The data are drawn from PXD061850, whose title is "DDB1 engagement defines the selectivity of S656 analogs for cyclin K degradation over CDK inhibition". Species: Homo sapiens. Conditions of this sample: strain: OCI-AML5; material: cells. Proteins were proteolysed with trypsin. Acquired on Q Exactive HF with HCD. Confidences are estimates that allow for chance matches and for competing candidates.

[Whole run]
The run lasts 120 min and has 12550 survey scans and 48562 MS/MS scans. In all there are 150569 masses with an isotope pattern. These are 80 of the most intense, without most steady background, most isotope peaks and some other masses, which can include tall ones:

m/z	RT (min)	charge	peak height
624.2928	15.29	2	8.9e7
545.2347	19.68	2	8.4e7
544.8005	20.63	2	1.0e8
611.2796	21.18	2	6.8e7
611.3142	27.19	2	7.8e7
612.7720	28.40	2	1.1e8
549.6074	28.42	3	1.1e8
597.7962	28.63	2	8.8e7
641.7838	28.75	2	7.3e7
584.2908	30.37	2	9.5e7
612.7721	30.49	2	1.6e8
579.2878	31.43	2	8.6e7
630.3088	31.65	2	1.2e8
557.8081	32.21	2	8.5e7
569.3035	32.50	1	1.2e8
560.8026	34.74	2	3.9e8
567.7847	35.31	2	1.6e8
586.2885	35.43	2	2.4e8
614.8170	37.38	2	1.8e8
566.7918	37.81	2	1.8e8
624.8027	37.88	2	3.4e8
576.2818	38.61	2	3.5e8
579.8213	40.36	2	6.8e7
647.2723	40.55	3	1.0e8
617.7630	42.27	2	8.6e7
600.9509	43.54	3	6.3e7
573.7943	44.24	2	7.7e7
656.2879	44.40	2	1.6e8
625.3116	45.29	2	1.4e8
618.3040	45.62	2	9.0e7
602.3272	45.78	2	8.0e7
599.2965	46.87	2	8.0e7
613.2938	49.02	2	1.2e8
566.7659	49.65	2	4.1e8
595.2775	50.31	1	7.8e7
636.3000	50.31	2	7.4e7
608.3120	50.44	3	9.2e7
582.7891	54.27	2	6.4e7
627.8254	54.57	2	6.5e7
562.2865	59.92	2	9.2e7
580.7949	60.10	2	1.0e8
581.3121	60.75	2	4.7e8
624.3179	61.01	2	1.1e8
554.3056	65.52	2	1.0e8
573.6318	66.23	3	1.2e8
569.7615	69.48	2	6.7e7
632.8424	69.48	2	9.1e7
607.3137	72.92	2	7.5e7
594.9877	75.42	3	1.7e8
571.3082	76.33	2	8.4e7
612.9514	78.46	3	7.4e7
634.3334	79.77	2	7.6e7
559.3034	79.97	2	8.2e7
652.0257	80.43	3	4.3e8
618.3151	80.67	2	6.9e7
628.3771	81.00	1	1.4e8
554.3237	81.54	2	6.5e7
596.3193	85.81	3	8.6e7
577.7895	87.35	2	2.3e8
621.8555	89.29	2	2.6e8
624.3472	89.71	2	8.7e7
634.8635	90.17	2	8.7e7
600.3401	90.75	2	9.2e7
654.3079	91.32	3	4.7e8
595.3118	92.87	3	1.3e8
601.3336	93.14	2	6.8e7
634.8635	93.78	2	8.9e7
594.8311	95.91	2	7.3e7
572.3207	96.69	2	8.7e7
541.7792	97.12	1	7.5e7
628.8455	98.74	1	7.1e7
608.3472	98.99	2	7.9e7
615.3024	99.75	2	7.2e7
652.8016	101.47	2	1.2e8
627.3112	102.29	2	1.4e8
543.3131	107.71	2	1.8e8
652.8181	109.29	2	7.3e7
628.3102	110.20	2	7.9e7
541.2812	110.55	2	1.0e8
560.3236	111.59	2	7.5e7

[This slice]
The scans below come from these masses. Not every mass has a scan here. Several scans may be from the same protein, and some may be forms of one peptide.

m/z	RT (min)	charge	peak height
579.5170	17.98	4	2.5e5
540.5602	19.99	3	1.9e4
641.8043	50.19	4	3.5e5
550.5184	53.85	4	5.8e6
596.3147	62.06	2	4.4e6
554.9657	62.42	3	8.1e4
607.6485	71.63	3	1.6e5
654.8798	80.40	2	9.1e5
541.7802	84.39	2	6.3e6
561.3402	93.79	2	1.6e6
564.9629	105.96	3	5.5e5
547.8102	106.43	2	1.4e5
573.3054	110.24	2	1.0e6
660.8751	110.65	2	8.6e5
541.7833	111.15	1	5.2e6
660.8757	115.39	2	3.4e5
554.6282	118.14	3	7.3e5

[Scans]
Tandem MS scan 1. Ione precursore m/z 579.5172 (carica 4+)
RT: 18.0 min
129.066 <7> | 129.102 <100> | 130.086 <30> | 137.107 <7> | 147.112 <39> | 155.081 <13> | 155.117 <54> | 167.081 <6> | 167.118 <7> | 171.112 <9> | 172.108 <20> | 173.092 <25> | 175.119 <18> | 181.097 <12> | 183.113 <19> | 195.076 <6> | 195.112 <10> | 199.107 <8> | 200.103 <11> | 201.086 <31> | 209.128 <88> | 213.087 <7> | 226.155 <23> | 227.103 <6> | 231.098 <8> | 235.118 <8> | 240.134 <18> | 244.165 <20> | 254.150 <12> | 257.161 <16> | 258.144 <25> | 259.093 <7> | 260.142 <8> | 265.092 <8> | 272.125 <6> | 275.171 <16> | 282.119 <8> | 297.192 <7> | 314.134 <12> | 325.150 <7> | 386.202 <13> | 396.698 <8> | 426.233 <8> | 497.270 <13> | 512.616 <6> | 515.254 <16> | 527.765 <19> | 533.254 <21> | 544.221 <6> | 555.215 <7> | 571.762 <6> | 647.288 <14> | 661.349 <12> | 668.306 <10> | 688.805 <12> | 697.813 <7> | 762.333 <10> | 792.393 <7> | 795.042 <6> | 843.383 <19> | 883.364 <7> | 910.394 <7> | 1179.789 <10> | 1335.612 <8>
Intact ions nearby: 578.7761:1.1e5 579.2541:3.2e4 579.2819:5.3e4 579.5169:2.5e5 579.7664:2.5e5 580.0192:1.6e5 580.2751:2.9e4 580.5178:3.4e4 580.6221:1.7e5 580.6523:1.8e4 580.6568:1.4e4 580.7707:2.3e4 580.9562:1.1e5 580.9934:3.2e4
Peak assignments: y_1 (147.112) | y_2 (275.171) | y_4 (533.254) | y_5 (661.349) | y_6 (792.393) | y_6++ (396.698) | y_11 (1335.612) | y_11++ (668.306) | b_2 (226.155) | b_3 (297.192) | b_4 (426.233) | b_5 (497.270) | b_9 (843.383) | b_13++ (647.288) | b_14++ (697.813) | b_15++ (762.333) | y_1-H2O (129.102) | y_1-NH3 (130.086) | y_2-H2O (257.161) | y_2-NH3 (258.144) | y_3-H2O (386.202) | b_2-NH3 (209.128) | b_5-H2O++ (240.134) | b_14-H2O++ (688.805) | int. PT-CO (171.112) | int. AE-CO (173.092) | int. PT-H2O (181.097) | int. PT (199.107) | int. AE (201.086) | int. TE-H2O (213.087) | int. TE (231.098) | int. HP (235.118) | int. EE (259.093) | int. MK (260.142) | int. AEA (272.125) | int. PTD (314.134) | int. PTDTE (544.221)
What it could be:
* (+26)-AKAEASSGDHPTDTEMKEEQK, 85%
Protein: Peptidyl-prolyl cis-trans isomerase FKBP4 (FKBP4, Q02790)

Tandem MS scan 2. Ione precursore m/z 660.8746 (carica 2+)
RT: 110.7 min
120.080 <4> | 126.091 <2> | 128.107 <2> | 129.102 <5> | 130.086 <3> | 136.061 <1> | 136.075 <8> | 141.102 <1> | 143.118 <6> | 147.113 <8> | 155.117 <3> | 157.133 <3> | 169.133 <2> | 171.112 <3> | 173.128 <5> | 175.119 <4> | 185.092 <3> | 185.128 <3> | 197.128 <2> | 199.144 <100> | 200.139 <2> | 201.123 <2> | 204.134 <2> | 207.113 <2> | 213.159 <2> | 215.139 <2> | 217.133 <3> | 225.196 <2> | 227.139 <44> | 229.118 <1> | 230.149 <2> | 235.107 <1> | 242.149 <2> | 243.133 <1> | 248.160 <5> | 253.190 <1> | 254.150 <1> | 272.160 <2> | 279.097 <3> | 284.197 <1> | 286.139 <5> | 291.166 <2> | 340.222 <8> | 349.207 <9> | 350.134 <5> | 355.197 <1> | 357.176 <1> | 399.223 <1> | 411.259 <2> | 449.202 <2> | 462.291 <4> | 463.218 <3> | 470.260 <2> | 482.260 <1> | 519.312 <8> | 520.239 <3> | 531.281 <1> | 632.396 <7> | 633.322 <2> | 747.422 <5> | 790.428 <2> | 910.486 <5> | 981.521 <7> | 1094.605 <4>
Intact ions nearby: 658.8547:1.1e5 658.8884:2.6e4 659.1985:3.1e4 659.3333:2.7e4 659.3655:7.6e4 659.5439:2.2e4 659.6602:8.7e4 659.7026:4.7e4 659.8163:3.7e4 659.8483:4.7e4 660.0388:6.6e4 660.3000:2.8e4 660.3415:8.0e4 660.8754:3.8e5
Peak assignments: y_1 (147.113) | y_2 (248.160) | y_3 (349.207) | y_4 (462.291) | y_5 (519.312) | y_6 (632.396) | y_7 (747.422) | y_8 (910.486) | y_9 (981.521) | y_10 (1094.605) | b_2 (227.139) | b_3 (340.222) | b_4 (411.259) | y_1-H2O (129.102) | y_1-NH3 (130.086) | y_2-H2O (230.149) | y_9-H2O++ (482.260) | a_2 (199.144) | int. LG-CO (143.118) | int. LA-CO (157.133) | int. LG (171.112) | int. LA (185.128) | int. LT-H2O (197.128) | int. DL-CO (201.123) | int. AY-CO (207.113) | int. LT (215.139) | int. DL (229.118) | int. AY (235.107) | int. GLT-H2O (254.150) | int. GLT (272.160) | int. YD (279.097) | int. LGL (284.197) | int. DLG (286.139) | int. AYD (350.134) | int. DLGL (399.223) | int. YDLG (449.202) | int. LAYD (463.218) | Imm-Y (136.075)
What it could be:
* (+26)-SLLAYDLGLTTK, 85%
Protein: Myeloid cell nuclear differentiation antigen (MNDA, P41218)

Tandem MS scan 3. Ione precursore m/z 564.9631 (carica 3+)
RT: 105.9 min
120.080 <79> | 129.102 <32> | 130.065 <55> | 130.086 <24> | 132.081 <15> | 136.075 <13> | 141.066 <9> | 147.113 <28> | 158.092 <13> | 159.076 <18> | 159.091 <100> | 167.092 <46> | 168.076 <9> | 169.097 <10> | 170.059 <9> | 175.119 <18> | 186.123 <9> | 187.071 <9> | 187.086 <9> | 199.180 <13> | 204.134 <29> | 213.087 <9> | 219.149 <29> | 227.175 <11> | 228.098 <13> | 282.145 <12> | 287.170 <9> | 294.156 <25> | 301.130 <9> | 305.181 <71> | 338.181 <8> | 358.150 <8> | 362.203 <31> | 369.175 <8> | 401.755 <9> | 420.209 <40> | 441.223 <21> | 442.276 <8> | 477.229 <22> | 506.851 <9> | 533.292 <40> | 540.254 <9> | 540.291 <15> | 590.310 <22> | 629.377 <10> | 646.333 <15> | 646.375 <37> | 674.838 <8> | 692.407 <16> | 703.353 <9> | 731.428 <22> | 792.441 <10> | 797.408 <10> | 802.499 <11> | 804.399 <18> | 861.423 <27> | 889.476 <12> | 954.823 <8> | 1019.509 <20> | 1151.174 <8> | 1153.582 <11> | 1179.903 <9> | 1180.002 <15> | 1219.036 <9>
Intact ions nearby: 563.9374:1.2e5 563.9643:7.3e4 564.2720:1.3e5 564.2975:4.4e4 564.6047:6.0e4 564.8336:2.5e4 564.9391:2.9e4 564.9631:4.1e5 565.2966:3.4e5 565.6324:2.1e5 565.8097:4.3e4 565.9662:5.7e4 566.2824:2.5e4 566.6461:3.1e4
Peak assignments: y_1 (147.113) | y_3 (305.181) | y_4 (420.209) | y_5 (533.292) | y_6 (646.375) | y_8 (889.476) | y_10 (1153.582) | y_13++ (797.408) | b_4 (540.291) | b_5 (703.353) | b_6 (804.399) | b_7 (861.423) | y_1-H2O (129.102) | y_1-NH3 (130.086) | y_3-H2O (287.170) | a_2 (219.149) | int. TG-H2O (141.066) | int. TG (159.076) | int. LL-CO (199.180) | int. LL (227.175) | int. VH(cam) (294.156) | int. H(cam)Y (358.150) | int. FVH(cam) (441.223) | Imm-F (120.080) | Imm-Y (136.075) | Imm-W (159.091)
What it could be:
* VFVH(cam)YTGWLLDGTK, 55%
* (cam)-VFVHYTGWLLDGTK, 15%
The site of the modification is ambiguous.
Protein: Peptidyl-prolyl cis-trans isomerase FKBP4 (FKBP4, Q02790), if the peptide is right

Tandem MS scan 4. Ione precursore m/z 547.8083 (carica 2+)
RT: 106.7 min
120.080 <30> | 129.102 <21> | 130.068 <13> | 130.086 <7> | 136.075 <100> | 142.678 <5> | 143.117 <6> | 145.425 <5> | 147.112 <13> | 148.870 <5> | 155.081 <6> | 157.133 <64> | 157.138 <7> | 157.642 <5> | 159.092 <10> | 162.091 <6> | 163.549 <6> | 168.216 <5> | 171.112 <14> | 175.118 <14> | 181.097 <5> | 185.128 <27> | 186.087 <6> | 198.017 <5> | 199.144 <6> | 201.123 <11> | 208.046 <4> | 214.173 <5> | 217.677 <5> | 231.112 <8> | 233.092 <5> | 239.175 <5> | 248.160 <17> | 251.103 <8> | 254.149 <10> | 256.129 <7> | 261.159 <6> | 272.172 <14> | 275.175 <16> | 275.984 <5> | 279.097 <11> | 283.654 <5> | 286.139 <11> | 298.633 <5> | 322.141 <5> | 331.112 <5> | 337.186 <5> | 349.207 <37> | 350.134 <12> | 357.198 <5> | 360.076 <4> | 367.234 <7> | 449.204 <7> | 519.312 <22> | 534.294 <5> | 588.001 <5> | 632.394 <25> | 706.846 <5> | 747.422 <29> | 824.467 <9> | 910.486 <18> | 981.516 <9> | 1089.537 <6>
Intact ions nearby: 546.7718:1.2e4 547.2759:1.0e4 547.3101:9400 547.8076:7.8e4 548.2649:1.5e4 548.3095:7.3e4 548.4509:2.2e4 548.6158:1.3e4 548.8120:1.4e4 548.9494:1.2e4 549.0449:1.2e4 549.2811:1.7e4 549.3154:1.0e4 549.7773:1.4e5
Relative to scan 2, the neutral mass is about 226.13 Da lighter. The peaks in common include that scan's y_1, y_2, y_3, y_5, y_6, y_7, y_8 and y_9. Shifted by that mass: that scan's b_4 to 185.128 (b_2 here).
Peak assignments: y_1 (147.112) | y_2 (248.160) | y_3 (349.207) | y_5 (519.312) | y_6 (632.394) | y_7 (747.422) | y_8 (910.486) | y_9 (981.516) | b_2 (185.128) | y_1-H2O (129.102) | y_1-NH3 (130.086) | a_2 (157.133) | int. LG-CO (143.117) | int. LG (171.112) | int. YD-CO (251.103) | int. YD (279.097) | int. DLG (286.139) | int. AYD (350.134) | int. YDLG (449.204) | Imm-Y (136.075)
What it could be:
* LAYDLGLTTK, 99%
Protein: Myeloid cell nuclear differentiation antigen (MNDA, P41218)

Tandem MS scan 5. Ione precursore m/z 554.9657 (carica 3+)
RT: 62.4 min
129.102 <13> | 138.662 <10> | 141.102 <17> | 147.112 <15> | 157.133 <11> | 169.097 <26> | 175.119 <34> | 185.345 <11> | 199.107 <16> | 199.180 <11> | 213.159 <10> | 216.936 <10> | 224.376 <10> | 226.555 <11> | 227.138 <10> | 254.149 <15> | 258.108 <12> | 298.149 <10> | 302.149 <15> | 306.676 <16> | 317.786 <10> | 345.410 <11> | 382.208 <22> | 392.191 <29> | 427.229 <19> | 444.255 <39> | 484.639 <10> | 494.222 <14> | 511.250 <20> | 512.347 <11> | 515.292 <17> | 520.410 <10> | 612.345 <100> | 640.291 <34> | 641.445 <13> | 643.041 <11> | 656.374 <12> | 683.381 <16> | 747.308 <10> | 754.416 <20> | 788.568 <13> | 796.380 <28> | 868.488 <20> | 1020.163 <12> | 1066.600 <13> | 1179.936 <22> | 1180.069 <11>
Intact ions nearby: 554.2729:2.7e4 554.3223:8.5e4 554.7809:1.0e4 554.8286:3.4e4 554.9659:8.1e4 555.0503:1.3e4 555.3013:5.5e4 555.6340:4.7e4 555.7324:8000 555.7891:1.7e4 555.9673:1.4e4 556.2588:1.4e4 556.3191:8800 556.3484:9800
Peak assignments: y_1 (175.119) | y_4 (444.255) | y_5 (515.292) | y_6 (612.345) | y_6++ (306.676) | y_7 (683.381) | y_8 (754.416) | b_2 (254.149) | b_3 (382.208) | b_4 (511.250) | b_5 (640.291) | b_7 (796.380) | y_4-NH3 (427.229) | b_4-NH3 (494.222) | int. AP-CO (141.102) | int. AP (169.097) | int. PT (199.107) | int. QE (258.108)
What it could be:
* (+26)-INQEEVGLAAPAPTAR, 90%
Protein: Myeloid cell nuclear differentiation antigen (MNDA, P41218)

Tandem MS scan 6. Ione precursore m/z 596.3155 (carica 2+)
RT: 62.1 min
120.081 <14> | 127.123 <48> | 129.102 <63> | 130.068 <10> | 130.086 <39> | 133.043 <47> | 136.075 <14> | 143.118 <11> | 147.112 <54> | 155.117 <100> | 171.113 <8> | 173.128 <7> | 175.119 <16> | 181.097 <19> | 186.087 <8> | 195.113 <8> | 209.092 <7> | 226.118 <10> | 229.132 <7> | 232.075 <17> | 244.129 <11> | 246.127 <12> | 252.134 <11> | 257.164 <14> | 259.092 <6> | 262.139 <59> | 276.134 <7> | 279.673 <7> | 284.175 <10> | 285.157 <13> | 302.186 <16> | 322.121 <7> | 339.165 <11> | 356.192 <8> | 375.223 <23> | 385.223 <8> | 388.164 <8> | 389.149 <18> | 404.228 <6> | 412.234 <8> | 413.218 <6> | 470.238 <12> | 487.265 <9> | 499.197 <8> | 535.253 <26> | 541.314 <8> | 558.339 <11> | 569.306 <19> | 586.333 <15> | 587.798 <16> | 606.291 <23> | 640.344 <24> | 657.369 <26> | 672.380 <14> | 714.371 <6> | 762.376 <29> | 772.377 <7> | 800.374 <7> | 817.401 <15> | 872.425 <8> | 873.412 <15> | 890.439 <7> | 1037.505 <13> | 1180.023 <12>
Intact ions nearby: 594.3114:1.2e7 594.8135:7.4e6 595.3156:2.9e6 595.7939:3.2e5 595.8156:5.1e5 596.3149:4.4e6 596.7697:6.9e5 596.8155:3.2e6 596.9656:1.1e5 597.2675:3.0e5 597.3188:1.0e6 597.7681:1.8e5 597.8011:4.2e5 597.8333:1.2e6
Peak assignments: y_1 (147.112) | y_2 (262.139) | y_3 (375.223) | y_4 (535.253) | y_5 (606.291) | y_7 (762.376) | y_8 (890.439) | y_9 (1037.505) | b_1 (155.117) | b_2 (302.186) | b_4 (487.265) | b_5 (586.333) | b_6 (657.369) | b_7 (817.401) | y_1-H2O (129.102) | y_1-NH3 (130.086) | y_2-H2O (244.129) | y_8-H2O (872.425) | y_8-NH3 (873.412) | b_2-H2O (284.175) | b_2-NH3 (285.157) | b_3-H2O (412.234) | b_3-NH3 (413.218) | b_4-NH3 (470.238) | b_5-NH3 (569.306) | b_6-NH3 (640.344) | b_7-NH3 (800.374) | a_1 (127.123) | a_5 (558.339) | parent-NH3++ (587.798) | int. VA-CO (143.118) | int. VA (171.113) | int. QG (186.087) | int. AC(cam) (232.075) | int. FQ (276.134) | int. QGVA (356.192) | int. GVAC(cam) (388.164) | int. C(cam)LD (389.149) | Imm-F (120.081) | Imm-C(cam) (133.043)
What it could be:
* (+26)-KFQGVAC(cam)LDK, 90%
Protein: Myeloid cell nuclear differentiation antigen (MNDA, P41218)

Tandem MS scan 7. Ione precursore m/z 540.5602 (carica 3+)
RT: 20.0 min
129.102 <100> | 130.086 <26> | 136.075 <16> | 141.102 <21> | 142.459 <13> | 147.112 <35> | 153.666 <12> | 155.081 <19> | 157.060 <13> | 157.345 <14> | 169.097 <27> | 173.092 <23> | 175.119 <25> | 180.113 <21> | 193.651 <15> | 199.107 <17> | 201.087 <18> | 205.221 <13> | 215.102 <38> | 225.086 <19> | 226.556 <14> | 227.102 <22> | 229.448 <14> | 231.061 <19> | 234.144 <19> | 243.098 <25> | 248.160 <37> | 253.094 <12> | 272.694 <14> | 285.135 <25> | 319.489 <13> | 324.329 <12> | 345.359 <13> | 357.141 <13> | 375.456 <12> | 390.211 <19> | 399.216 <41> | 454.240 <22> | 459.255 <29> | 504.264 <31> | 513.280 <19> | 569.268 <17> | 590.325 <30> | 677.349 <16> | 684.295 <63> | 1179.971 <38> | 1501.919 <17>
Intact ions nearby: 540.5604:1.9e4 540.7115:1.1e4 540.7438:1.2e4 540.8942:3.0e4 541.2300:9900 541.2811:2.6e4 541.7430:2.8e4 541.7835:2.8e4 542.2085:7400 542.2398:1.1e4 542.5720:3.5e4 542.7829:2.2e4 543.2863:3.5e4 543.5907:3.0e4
Peak assignments: y_1 (147.112) | y_2 (248.160) | b_4 (454.240) | b_5 (569.268) | b_5++ (285.135) | b_6 (684.295) | y_1-H2O (129.102) | y_1-NH3 (130.086) | y_3-H2O++ (173.092)
What it could be:
* (+26)-RAAEDDEDDDVDTK, 35%
Protein: Prothymosin alpha (PTMA, P06454), if the peptide is right

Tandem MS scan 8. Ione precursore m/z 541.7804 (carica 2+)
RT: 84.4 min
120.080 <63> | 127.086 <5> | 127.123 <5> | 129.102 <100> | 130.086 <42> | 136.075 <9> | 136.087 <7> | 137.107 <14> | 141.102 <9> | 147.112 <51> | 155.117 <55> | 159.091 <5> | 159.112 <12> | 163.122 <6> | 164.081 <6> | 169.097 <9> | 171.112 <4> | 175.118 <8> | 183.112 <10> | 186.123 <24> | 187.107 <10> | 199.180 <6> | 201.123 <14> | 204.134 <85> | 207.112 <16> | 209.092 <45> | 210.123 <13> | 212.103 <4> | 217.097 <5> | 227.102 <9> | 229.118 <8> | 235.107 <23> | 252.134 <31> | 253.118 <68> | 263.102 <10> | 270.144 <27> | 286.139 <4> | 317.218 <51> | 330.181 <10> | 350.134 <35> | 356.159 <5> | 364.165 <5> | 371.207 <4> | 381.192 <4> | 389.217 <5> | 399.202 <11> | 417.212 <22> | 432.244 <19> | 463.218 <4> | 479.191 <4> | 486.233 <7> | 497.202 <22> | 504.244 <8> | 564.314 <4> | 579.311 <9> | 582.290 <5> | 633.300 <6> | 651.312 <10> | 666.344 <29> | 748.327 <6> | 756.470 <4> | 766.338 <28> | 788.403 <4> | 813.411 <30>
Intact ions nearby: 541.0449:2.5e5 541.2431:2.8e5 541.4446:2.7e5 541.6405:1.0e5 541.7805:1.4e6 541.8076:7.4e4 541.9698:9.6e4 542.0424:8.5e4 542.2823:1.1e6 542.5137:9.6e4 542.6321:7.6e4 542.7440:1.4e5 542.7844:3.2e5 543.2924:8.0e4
Peak assignments: y_1 (147.112) | y_2 (204.134) | y_3 (317.218) | y_4 (432.244) | y_5 (579.311) | y_6 (666.344) | y_7 (813.411) | b_2 (270.144) | b_3 (417.212) | b_4 (504.244) | b_5 (651.312) | b_6 (766.338) | y_1-H2O (129.102) | y_1-NH3 (130.086) | y_2-H2O (186.123) | y_2-NH3 (187.107) | b_2-H2O (252.134) | b_2-NH3 (253.118) | b_3-H2O (399.202) | b_4-H2O (486.233) | b_5-H2O (633.300) | b_6-H2O (748.327) | a_3 (389.217) | int. LG (171.112) | int. DL-CO (201.123) | int. FS-CO (207.112) | int. FS-H2O (217.097) | int. DL (229.118) | int. FS (235.107) | int. FD (263.102) | int. DLG (286.139) | int. SFD (350.134) | int. SFDL (463.218) | int. FSFD (497.202) | Imm-F (120.080)
What it could be:
* (+26)-DKFSFDLGK, 90%
Protein: Peptidyl-prolyl cis-trans isomerase FKBP4 (FKBP4, Q02790)

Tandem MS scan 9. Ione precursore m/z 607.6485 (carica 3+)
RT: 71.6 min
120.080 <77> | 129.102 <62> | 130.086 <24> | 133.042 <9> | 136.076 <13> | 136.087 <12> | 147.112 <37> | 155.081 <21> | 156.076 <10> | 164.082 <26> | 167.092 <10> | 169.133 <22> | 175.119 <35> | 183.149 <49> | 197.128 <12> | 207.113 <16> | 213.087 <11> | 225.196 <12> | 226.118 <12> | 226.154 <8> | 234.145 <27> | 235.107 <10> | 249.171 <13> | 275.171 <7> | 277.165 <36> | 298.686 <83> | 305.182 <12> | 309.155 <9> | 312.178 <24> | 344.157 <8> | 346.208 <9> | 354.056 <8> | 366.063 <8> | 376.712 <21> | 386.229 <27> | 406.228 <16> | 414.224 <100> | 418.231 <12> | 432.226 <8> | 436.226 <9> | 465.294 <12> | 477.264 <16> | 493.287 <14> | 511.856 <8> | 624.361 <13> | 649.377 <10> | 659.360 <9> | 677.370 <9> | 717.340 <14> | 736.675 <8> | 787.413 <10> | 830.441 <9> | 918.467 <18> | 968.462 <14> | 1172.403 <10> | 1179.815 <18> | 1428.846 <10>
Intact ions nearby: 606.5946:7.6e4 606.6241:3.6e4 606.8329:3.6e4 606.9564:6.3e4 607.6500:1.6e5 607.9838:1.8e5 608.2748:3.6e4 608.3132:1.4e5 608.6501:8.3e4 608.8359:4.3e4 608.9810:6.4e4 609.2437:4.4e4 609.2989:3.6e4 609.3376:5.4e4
Peak assignments: y_1 (147.112) | y_2 (234.145) | y_3 (305.182) | y_4 (406.228) | y_5 (477.264) | y_9 (968.462) | b_1 (164.082) | b_2 (277.165) | b_3 (414.224) | b_5 (624.361) | b_6++ (376.712) | y_1-H2O (129.102) | y_1-NH3 (130.086) | y_7-NH3 (717.340) | b_7-H2O++ (418.231) | a_1 (136.087) | a_2 (249.171) | a_3 (386.229) | int. SF-CO (207.113) | int. SF (235.107) | Imm-F (120.080)
What it could be:
* (+26)-HLHPIQTSFQEATASK, 90%
Protein: Nuclear pore membrane glycoprotein 210 (NUP210, Q8TEM1)

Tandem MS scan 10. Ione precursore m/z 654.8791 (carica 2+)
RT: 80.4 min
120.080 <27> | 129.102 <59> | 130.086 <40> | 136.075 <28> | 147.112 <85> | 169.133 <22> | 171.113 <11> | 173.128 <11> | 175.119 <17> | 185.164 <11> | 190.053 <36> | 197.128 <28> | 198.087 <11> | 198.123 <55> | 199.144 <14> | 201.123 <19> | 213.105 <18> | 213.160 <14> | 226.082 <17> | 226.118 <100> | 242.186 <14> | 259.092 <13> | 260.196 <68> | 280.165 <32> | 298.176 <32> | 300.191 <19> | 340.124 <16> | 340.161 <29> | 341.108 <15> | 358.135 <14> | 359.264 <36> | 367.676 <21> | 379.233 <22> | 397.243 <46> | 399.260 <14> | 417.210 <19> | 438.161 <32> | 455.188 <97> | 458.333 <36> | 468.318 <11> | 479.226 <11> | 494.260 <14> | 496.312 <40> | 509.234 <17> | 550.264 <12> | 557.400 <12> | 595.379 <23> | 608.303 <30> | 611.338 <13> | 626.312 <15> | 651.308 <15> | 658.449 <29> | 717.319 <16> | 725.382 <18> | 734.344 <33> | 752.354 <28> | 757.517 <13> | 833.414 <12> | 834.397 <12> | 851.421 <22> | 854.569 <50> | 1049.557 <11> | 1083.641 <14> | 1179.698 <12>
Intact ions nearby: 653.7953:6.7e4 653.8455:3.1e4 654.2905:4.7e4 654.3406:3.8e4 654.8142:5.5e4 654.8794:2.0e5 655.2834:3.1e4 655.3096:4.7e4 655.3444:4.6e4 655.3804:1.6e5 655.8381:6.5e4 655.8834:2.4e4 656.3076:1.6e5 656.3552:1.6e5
Peak assignments: y_1 (147.112) | y_2 (260.196) | y_3 (359.264) | y_4 (458.333) | y_5 (557.400) | y_6 (658.449) | y_7 (757.517) | y_8 (854.569) | y_10 (1083.641) | b_2 (226.118) | b_3 (340.161) | b_4 (455.188) | b_6 (651.308) | b_7 (752.354) | b_8 (851.421) | b_10 (1049.557) | y_1-H2O (129.102) | y_1-NH3 (130.086) | y_2-H2O (242.186) | b_4-NH3 (438.161) | b_7-H2O (734.344) | b_8-H2O (833.414) | b_8-NH3 (834.397) | a_2 (198.123) | int. PV-CO (169.133) | int. VT-CO (173.128) | int. VL-CO (185.164) | int. PV (197.128) | int. VV (199.144) | int. VT (201.123) | int. VL (213.160) | int. PVT-H2O (280.165) | int. PVT (298.176) | int. VTV (300.191) | int. QND (358.135) | int. PVTV (397.243) | int. VTVV (399.260) | int. PVTVV (496.312) | int. PVTVVV (595.379)
What it could be:
* PQNDPVTVVVLK, 99%
Protein: Myeloid cell nuclear differentiation antigen (MNDA, P41218)

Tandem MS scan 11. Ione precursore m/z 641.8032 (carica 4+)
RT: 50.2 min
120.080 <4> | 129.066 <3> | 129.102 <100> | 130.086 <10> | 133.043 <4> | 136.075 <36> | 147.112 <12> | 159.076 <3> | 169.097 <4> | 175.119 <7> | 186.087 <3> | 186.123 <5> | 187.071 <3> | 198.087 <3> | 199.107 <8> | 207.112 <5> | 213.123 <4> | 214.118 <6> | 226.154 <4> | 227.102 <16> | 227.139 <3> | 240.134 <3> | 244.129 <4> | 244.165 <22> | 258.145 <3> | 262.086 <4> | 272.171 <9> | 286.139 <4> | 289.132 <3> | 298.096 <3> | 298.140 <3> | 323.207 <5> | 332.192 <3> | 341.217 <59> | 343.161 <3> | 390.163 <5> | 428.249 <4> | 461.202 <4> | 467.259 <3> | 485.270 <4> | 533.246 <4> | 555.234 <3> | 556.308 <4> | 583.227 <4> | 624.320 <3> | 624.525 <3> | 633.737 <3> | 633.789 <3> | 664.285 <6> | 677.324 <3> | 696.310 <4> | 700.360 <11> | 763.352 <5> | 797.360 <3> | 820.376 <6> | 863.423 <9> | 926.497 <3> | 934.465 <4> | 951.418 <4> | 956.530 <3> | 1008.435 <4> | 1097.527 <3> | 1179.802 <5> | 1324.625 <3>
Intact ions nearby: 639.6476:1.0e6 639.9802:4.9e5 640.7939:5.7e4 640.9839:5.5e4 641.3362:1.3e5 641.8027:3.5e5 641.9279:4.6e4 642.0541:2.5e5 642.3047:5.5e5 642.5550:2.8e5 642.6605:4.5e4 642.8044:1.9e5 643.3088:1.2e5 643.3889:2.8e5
Peak assignments: y_1 (147.112) | y_2 (244.165) | y_3 (341.217) | y_4 (428.249) | y_5 (485.270) | y_6 (556.308) | y_8 (700.360) | y_9 (863.423) | y_10 (934.465) | y_11 (1097.527) | b_2 (214.118) | b_3 (343.161) | y_1-NH3 (130.086) | y_2-H2O (226.154) | y_2-NH3 (227.139) | y_3-H2O (323.207) | y_5-H2O (467.259) | a_1 (129.102) | a_2 (186.123) | int. AG (129.066) | int. SA (159.076) | int. GE (187.071) | int. PE-CO (199.107) | int. PE (227.102) | int. TC(cam) (262.086) | int. GEV (286.139) | int. C(cam)K (289.132) | int. C(cam)H (298.096) | int. PEY (390.163) | int. PEYA (461.202) | Imm-C(cam) (133.043) | Imm-Y (136.075)
What it could be:
* (cam)-VGEVC(cam)HITC(cam)KPEYAYGSAGSPPK, 70%
Protein: Peptidyl-prolyl cis-trans isomerase FKBP4 (FKBP4, Q02790), if the peptide is right

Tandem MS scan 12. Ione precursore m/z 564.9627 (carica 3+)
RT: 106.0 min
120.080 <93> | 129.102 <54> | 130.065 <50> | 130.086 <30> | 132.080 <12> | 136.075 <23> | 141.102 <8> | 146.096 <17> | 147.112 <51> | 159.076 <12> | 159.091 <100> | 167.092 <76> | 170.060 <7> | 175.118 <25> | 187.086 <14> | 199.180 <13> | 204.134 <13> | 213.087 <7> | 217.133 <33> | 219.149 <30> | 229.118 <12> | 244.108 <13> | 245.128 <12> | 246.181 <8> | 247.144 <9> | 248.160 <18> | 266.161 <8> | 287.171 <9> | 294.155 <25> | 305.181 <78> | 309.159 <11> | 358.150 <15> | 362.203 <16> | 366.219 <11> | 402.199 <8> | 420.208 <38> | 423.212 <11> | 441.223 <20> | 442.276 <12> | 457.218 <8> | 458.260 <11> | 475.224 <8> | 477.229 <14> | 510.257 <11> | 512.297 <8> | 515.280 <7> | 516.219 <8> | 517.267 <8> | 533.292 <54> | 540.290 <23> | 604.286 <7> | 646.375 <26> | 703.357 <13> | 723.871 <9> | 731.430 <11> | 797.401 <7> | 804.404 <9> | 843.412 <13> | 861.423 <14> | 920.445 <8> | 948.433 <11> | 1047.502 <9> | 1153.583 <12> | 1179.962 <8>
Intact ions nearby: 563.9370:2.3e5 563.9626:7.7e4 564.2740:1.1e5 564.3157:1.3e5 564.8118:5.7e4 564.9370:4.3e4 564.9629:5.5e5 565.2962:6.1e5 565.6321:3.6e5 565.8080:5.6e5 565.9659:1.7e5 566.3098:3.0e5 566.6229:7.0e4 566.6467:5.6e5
Peak assignments: y_1 (147.112) | y_2 (248.160) | y_3 (305.181) | y_4 (420.208) | y_5 (533.292) | y_6 (646.375) | y_10 (1153.583) | y_12++ (723.871) | y_13++ (797.401) | b_2 (247.144) | b_4 (540.290) | b_5 (703.357) | b_6 (804.404) | b_7 (861.423) | b_8 (1047.502) | y_1-H2O (129.102) | y_1-NH3 (130.086) | y_3-H2O (287.171) | y_4-H2O (402.199) | y_5-H2O (515.280) | b_7-H2O (843.412) | a_2 (219.149) | a_4 (512.297) | int. TG (159.076) | int. LD (229.118) | int. GW (244.108) | int. VH(cam)-CO (266.161) | int. VH(cam) (294.155) | int. H(cam)Y (358.150) | int. FVH(cam) (441.223) | int. VH(cam)Y (457.218) | int. H(cam)YTG (516.219) | int. FVH(cam)Y (604.286) | Imm-F (120.080) | Imm-Y (136.075) | Imm-W (159.091)
What it could be:
* VFVH(cam)YTGWLLDGTK, 70%
Protein: Peptidyl-prolyl cis-trans isomerase FKBP4 (FKBP4, Q02790), if the peptide is right

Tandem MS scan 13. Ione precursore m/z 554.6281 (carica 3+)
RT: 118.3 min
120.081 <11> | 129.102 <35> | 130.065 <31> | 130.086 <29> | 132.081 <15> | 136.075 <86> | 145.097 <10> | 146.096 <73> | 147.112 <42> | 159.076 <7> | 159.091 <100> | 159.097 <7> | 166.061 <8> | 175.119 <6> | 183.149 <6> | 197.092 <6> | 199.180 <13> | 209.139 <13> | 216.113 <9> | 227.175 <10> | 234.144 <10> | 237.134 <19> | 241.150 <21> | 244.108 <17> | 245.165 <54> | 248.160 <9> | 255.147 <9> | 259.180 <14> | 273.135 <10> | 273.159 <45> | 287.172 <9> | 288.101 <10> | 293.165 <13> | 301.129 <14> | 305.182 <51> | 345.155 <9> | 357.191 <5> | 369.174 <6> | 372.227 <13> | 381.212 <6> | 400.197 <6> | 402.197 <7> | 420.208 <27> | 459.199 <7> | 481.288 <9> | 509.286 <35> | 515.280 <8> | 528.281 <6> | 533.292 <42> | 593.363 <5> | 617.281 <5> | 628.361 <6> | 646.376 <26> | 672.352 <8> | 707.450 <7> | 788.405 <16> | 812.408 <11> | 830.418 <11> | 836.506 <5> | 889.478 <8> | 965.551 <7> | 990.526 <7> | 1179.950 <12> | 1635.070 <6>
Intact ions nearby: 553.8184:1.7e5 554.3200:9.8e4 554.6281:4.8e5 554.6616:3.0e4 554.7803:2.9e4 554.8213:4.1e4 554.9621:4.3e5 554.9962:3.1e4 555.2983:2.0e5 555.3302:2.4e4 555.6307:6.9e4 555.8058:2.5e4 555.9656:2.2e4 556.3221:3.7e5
Peak assignments: y_1 (147.112) | y_2 (248.160) | y_3 (305.182) | y_4 (420.208) | y_5 (533.292) | y_6 (646.376) | y_8 (889.478) | y_9 (990.526) | b_2 (273.159) | b_3 (372.227) | b_4 (509.286) | b_4++ (255.147) | b_5 (672.352) | b_7 (830.418) | y_1-H2O (129.102) | y_1-NH3 (130.086) | y_3-H2O (287.172) | y_4-H2O (402.197) | y_5-H2O (515.280) | y_6-H2O (628.361) | b_7-H2O (812.408) | a_2 (245.165) | a_4 (481.288) | int. TG (159.076) | int. LL-CO (199.180) | int. VH-CO (209.139) | int. GW-CO (216.113) | int. LL (227.175) | int. VH (237.134) | int. GW (244.108) | int. HY-CO (273.135) | int. HY (301.129) | int. TGW (345.155) | int. GWL (357.191) | int. VHY (400.197) | int. HYTG (459.199) | int. WLLD (528.281) | Imm-F (120.081) | Imm-Y (136.075) | Imm-W (159.091)
What it could be:
* (+26)-VFVHYTGWLLDGTK, 90%
Protein: Peptidyl-prolyl cis-trans isomerase FKBP4 (FKBP4, Q02790)

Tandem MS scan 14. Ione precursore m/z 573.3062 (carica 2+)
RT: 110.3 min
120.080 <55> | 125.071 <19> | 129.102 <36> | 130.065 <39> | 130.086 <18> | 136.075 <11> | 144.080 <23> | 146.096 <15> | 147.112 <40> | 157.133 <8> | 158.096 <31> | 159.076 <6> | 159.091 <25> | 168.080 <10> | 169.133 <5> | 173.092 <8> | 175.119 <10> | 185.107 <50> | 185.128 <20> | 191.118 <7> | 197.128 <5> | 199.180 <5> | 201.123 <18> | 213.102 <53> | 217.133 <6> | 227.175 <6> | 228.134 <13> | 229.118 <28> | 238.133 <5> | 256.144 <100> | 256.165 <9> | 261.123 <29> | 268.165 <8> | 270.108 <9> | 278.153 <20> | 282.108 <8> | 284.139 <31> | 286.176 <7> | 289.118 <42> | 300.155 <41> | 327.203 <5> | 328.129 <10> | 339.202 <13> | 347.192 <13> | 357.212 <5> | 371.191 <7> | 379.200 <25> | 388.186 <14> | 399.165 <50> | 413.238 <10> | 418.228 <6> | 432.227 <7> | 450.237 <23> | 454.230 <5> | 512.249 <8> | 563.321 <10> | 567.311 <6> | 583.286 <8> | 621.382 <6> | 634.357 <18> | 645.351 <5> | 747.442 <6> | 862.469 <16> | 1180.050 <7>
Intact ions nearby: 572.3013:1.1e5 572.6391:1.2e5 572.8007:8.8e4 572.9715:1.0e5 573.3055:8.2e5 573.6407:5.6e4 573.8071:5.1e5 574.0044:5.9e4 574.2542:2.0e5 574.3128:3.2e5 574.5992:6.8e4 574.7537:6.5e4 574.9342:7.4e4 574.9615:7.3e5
Peak assignments: y_1 (147.112) | y_2 (278.153) | y_3 (379.200) | y_4 (450.237) | y_5 (563.321) | y_6 (634.357) | y_7 (747.442) | y_8 (862.469) | b_2 (284.139) | b_3 (399.165) | b_4 (512.249) | b_5 (583.286) | y_1-H2O (129.102) | y_1-NH3 (130.086) | y_2-NH3 (261.123) | y_4-H2O (432.227) | a_2 (256.144) | int. AIA (256.165) | int. IAT-H2O (268.165) | int. IAT (286.176) | int. DIA (300.155) | int. AIAT (357.212) | int. DIAI (413.238) | Imm-W (159.091)
What it could be:
* (+26)-AWDIAIATMK, 90%
Protein: Peptidyl-prolyl cis-trans isomerase FKBP4 (FKBP4, Q02790)

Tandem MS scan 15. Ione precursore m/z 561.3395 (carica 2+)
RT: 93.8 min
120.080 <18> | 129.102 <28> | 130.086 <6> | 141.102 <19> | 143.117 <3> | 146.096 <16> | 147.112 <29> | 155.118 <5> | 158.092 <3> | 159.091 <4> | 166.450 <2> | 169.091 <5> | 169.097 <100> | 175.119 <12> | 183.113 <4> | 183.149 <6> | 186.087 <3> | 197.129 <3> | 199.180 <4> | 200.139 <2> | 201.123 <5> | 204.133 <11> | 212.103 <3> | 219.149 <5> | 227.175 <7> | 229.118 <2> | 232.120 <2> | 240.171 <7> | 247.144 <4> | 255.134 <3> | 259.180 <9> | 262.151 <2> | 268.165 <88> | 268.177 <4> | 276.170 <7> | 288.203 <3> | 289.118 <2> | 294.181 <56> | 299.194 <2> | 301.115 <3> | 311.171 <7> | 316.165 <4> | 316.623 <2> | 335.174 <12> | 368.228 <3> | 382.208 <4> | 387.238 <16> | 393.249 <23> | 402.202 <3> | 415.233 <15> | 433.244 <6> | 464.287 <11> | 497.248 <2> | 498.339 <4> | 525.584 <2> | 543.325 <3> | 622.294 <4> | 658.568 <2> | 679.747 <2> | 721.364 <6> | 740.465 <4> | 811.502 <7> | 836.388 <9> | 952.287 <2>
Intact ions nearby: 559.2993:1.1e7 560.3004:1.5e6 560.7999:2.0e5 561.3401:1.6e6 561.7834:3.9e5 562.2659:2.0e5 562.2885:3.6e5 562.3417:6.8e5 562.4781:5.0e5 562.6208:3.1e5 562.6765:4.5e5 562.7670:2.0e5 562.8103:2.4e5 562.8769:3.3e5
Peak assignments: y_1 (175.119) | y_2 (288.203) | y_4 (498.339) | y_6 (740.465) | y_7 (811.502) | b_2 (183.113) | b_3 (311.171) | b_4 (382.208) | y_1-NH3 (158.092) | y_3-NH3 (368.228) | a_2 (155.118)
What it could be:
* (+26)-VGQALELPLR, 40%
Protein: Nuclear pore membrane glycoprotein 210 (NUP210, Q8TEM1), if the peptide is right

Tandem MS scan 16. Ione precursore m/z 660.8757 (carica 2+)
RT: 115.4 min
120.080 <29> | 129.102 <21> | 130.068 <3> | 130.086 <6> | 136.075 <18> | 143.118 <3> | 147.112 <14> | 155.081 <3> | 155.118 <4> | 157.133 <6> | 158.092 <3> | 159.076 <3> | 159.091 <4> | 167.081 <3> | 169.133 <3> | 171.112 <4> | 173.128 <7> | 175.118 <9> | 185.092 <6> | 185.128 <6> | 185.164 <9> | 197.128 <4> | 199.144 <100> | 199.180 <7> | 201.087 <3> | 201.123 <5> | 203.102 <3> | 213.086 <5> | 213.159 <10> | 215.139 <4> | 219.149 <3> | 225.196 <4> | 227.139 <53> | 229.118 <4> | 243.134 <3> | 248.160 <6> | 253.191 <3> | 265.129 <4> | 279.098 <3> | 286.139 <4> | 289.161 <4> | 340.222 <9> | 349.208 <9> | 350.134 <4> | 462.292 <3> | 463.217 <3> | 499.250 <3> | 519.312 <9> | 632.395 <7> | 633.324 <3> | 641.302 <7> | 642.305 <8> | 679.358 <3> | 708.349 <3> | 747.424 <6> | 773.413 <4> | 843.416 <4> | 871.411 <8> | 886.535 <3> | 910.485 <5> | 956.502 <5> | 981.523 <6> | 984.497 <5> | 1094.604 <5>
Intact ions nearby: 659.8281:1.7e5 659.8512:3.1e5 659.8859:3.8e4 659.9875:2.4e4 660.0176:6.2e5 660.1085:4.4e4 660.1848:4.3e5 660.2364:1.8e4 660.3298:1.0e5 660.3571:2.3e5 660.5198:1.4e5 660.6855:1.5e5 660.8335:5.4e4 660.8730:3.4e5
Same precursor as scan 2, but 5 min later. Recurring here: scan 2's y_3, y_4, y_5, y_6, y_7, y_8, y_9 and y_10.
Peak assignments: y_1 (147.112) | y_2 (248.160) | y_3 (349.208) | y_4 (462.292) | y_5 (519.312) | y_6 (632.395) | y_7 (747.424) | y_8 (910.485) | y_9 (981.523) | y_10 (1094.604) | b_2 (227.139) | b_3 (340.222) | y_1-H2O (129.102) | y_1-NH3 (130.086) | a_2 (199.144) | int. LG-CO (143.118) | int. LA-CO (157.133) | int. LG (171.112) | int. TT-H2O (185.092) | int. LA (185.128) | int. LT-H2O (197.128) | int. DL-CO (201.123) | int. TT (203.102) | int. LT (215.139) | int. DL (229.118) | int. YD (279.098) | int. DLG (286.139) | int. AYD (350.134) | int. LAYD (463.217) | Imm-Y (136.075)
What it could be:
* (+26)-SLLAYDLGLTTK, 85%
Protein: Myeloid cell nuclear differentiation antigen (MNDA, P41218)

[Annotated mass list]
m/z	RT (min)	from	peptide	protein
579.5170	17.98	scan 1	(+26)-AKAEASSGDHPTDTEMKEEQK	FKBP4
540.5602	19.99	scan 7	(+26)-RAAEDDEDDDVDTK (only a guess)	PTMA, if the peptide is right
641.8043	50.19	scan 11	(cam)-VGEVC(cam)HITC(cam)KPEYAYGSAGSPPK (uncertain)	FKBP4, if the peptide is right
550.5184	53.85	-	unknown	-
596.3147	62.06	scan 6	(+26)-KFQGVAC(cam)LDK	MNDA
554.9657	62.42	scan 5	(+26)-INQEEVGLAAPAPTAR	MNDA
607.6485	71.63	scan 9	(+26)-HLHPIQTSFQEATASK	NUP210
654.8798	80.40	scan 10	PQNDPVTVVVLK	MNDA
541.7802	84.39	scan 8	(+26)-DKFSFDLGK	FKBP4
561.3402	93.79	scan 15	(+26)-VGQALELPLR (only a guess)	NUP210, if the peptide is right
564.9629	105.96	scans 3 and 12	VFVH(cam)YTGWLLDGTK (uncertain)	FKBP4, if the peptide is right
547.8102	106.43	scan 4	LAYDLGLTTK	MNDA
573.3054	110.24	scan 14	(+26)-AWDIAIATMK	FKBP4
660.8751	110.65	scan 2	(+26)-SLLAYDLGLTTK	MNDA
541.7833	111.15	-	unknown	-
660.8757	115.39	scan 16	(+26)-SLLAYDLGLTTK	MNDA
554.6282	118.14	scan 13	(+26)-VFVHYTGWLLDGTK	FKBP4

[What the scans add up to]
- Scans 1, 8, 13 and 14: 4 peptides of Peptidyl-prolyl cis-trans isomerase FKBP4 (FKBP4, Q02790). These scans cover residues 53-66, 75-83, 89-98 and 425-445 of its 459 residues. Scans 3, 11 and 12 may belong here too.
- Scans 2, 4, 5, 6, 10 and 16: 5 peptides of Myeloid cell nuclear differentiation antigen (MNDA, P41218). These scans cover residues 27-38, 55-64, 104-119 and 207-218 of its 407 residues.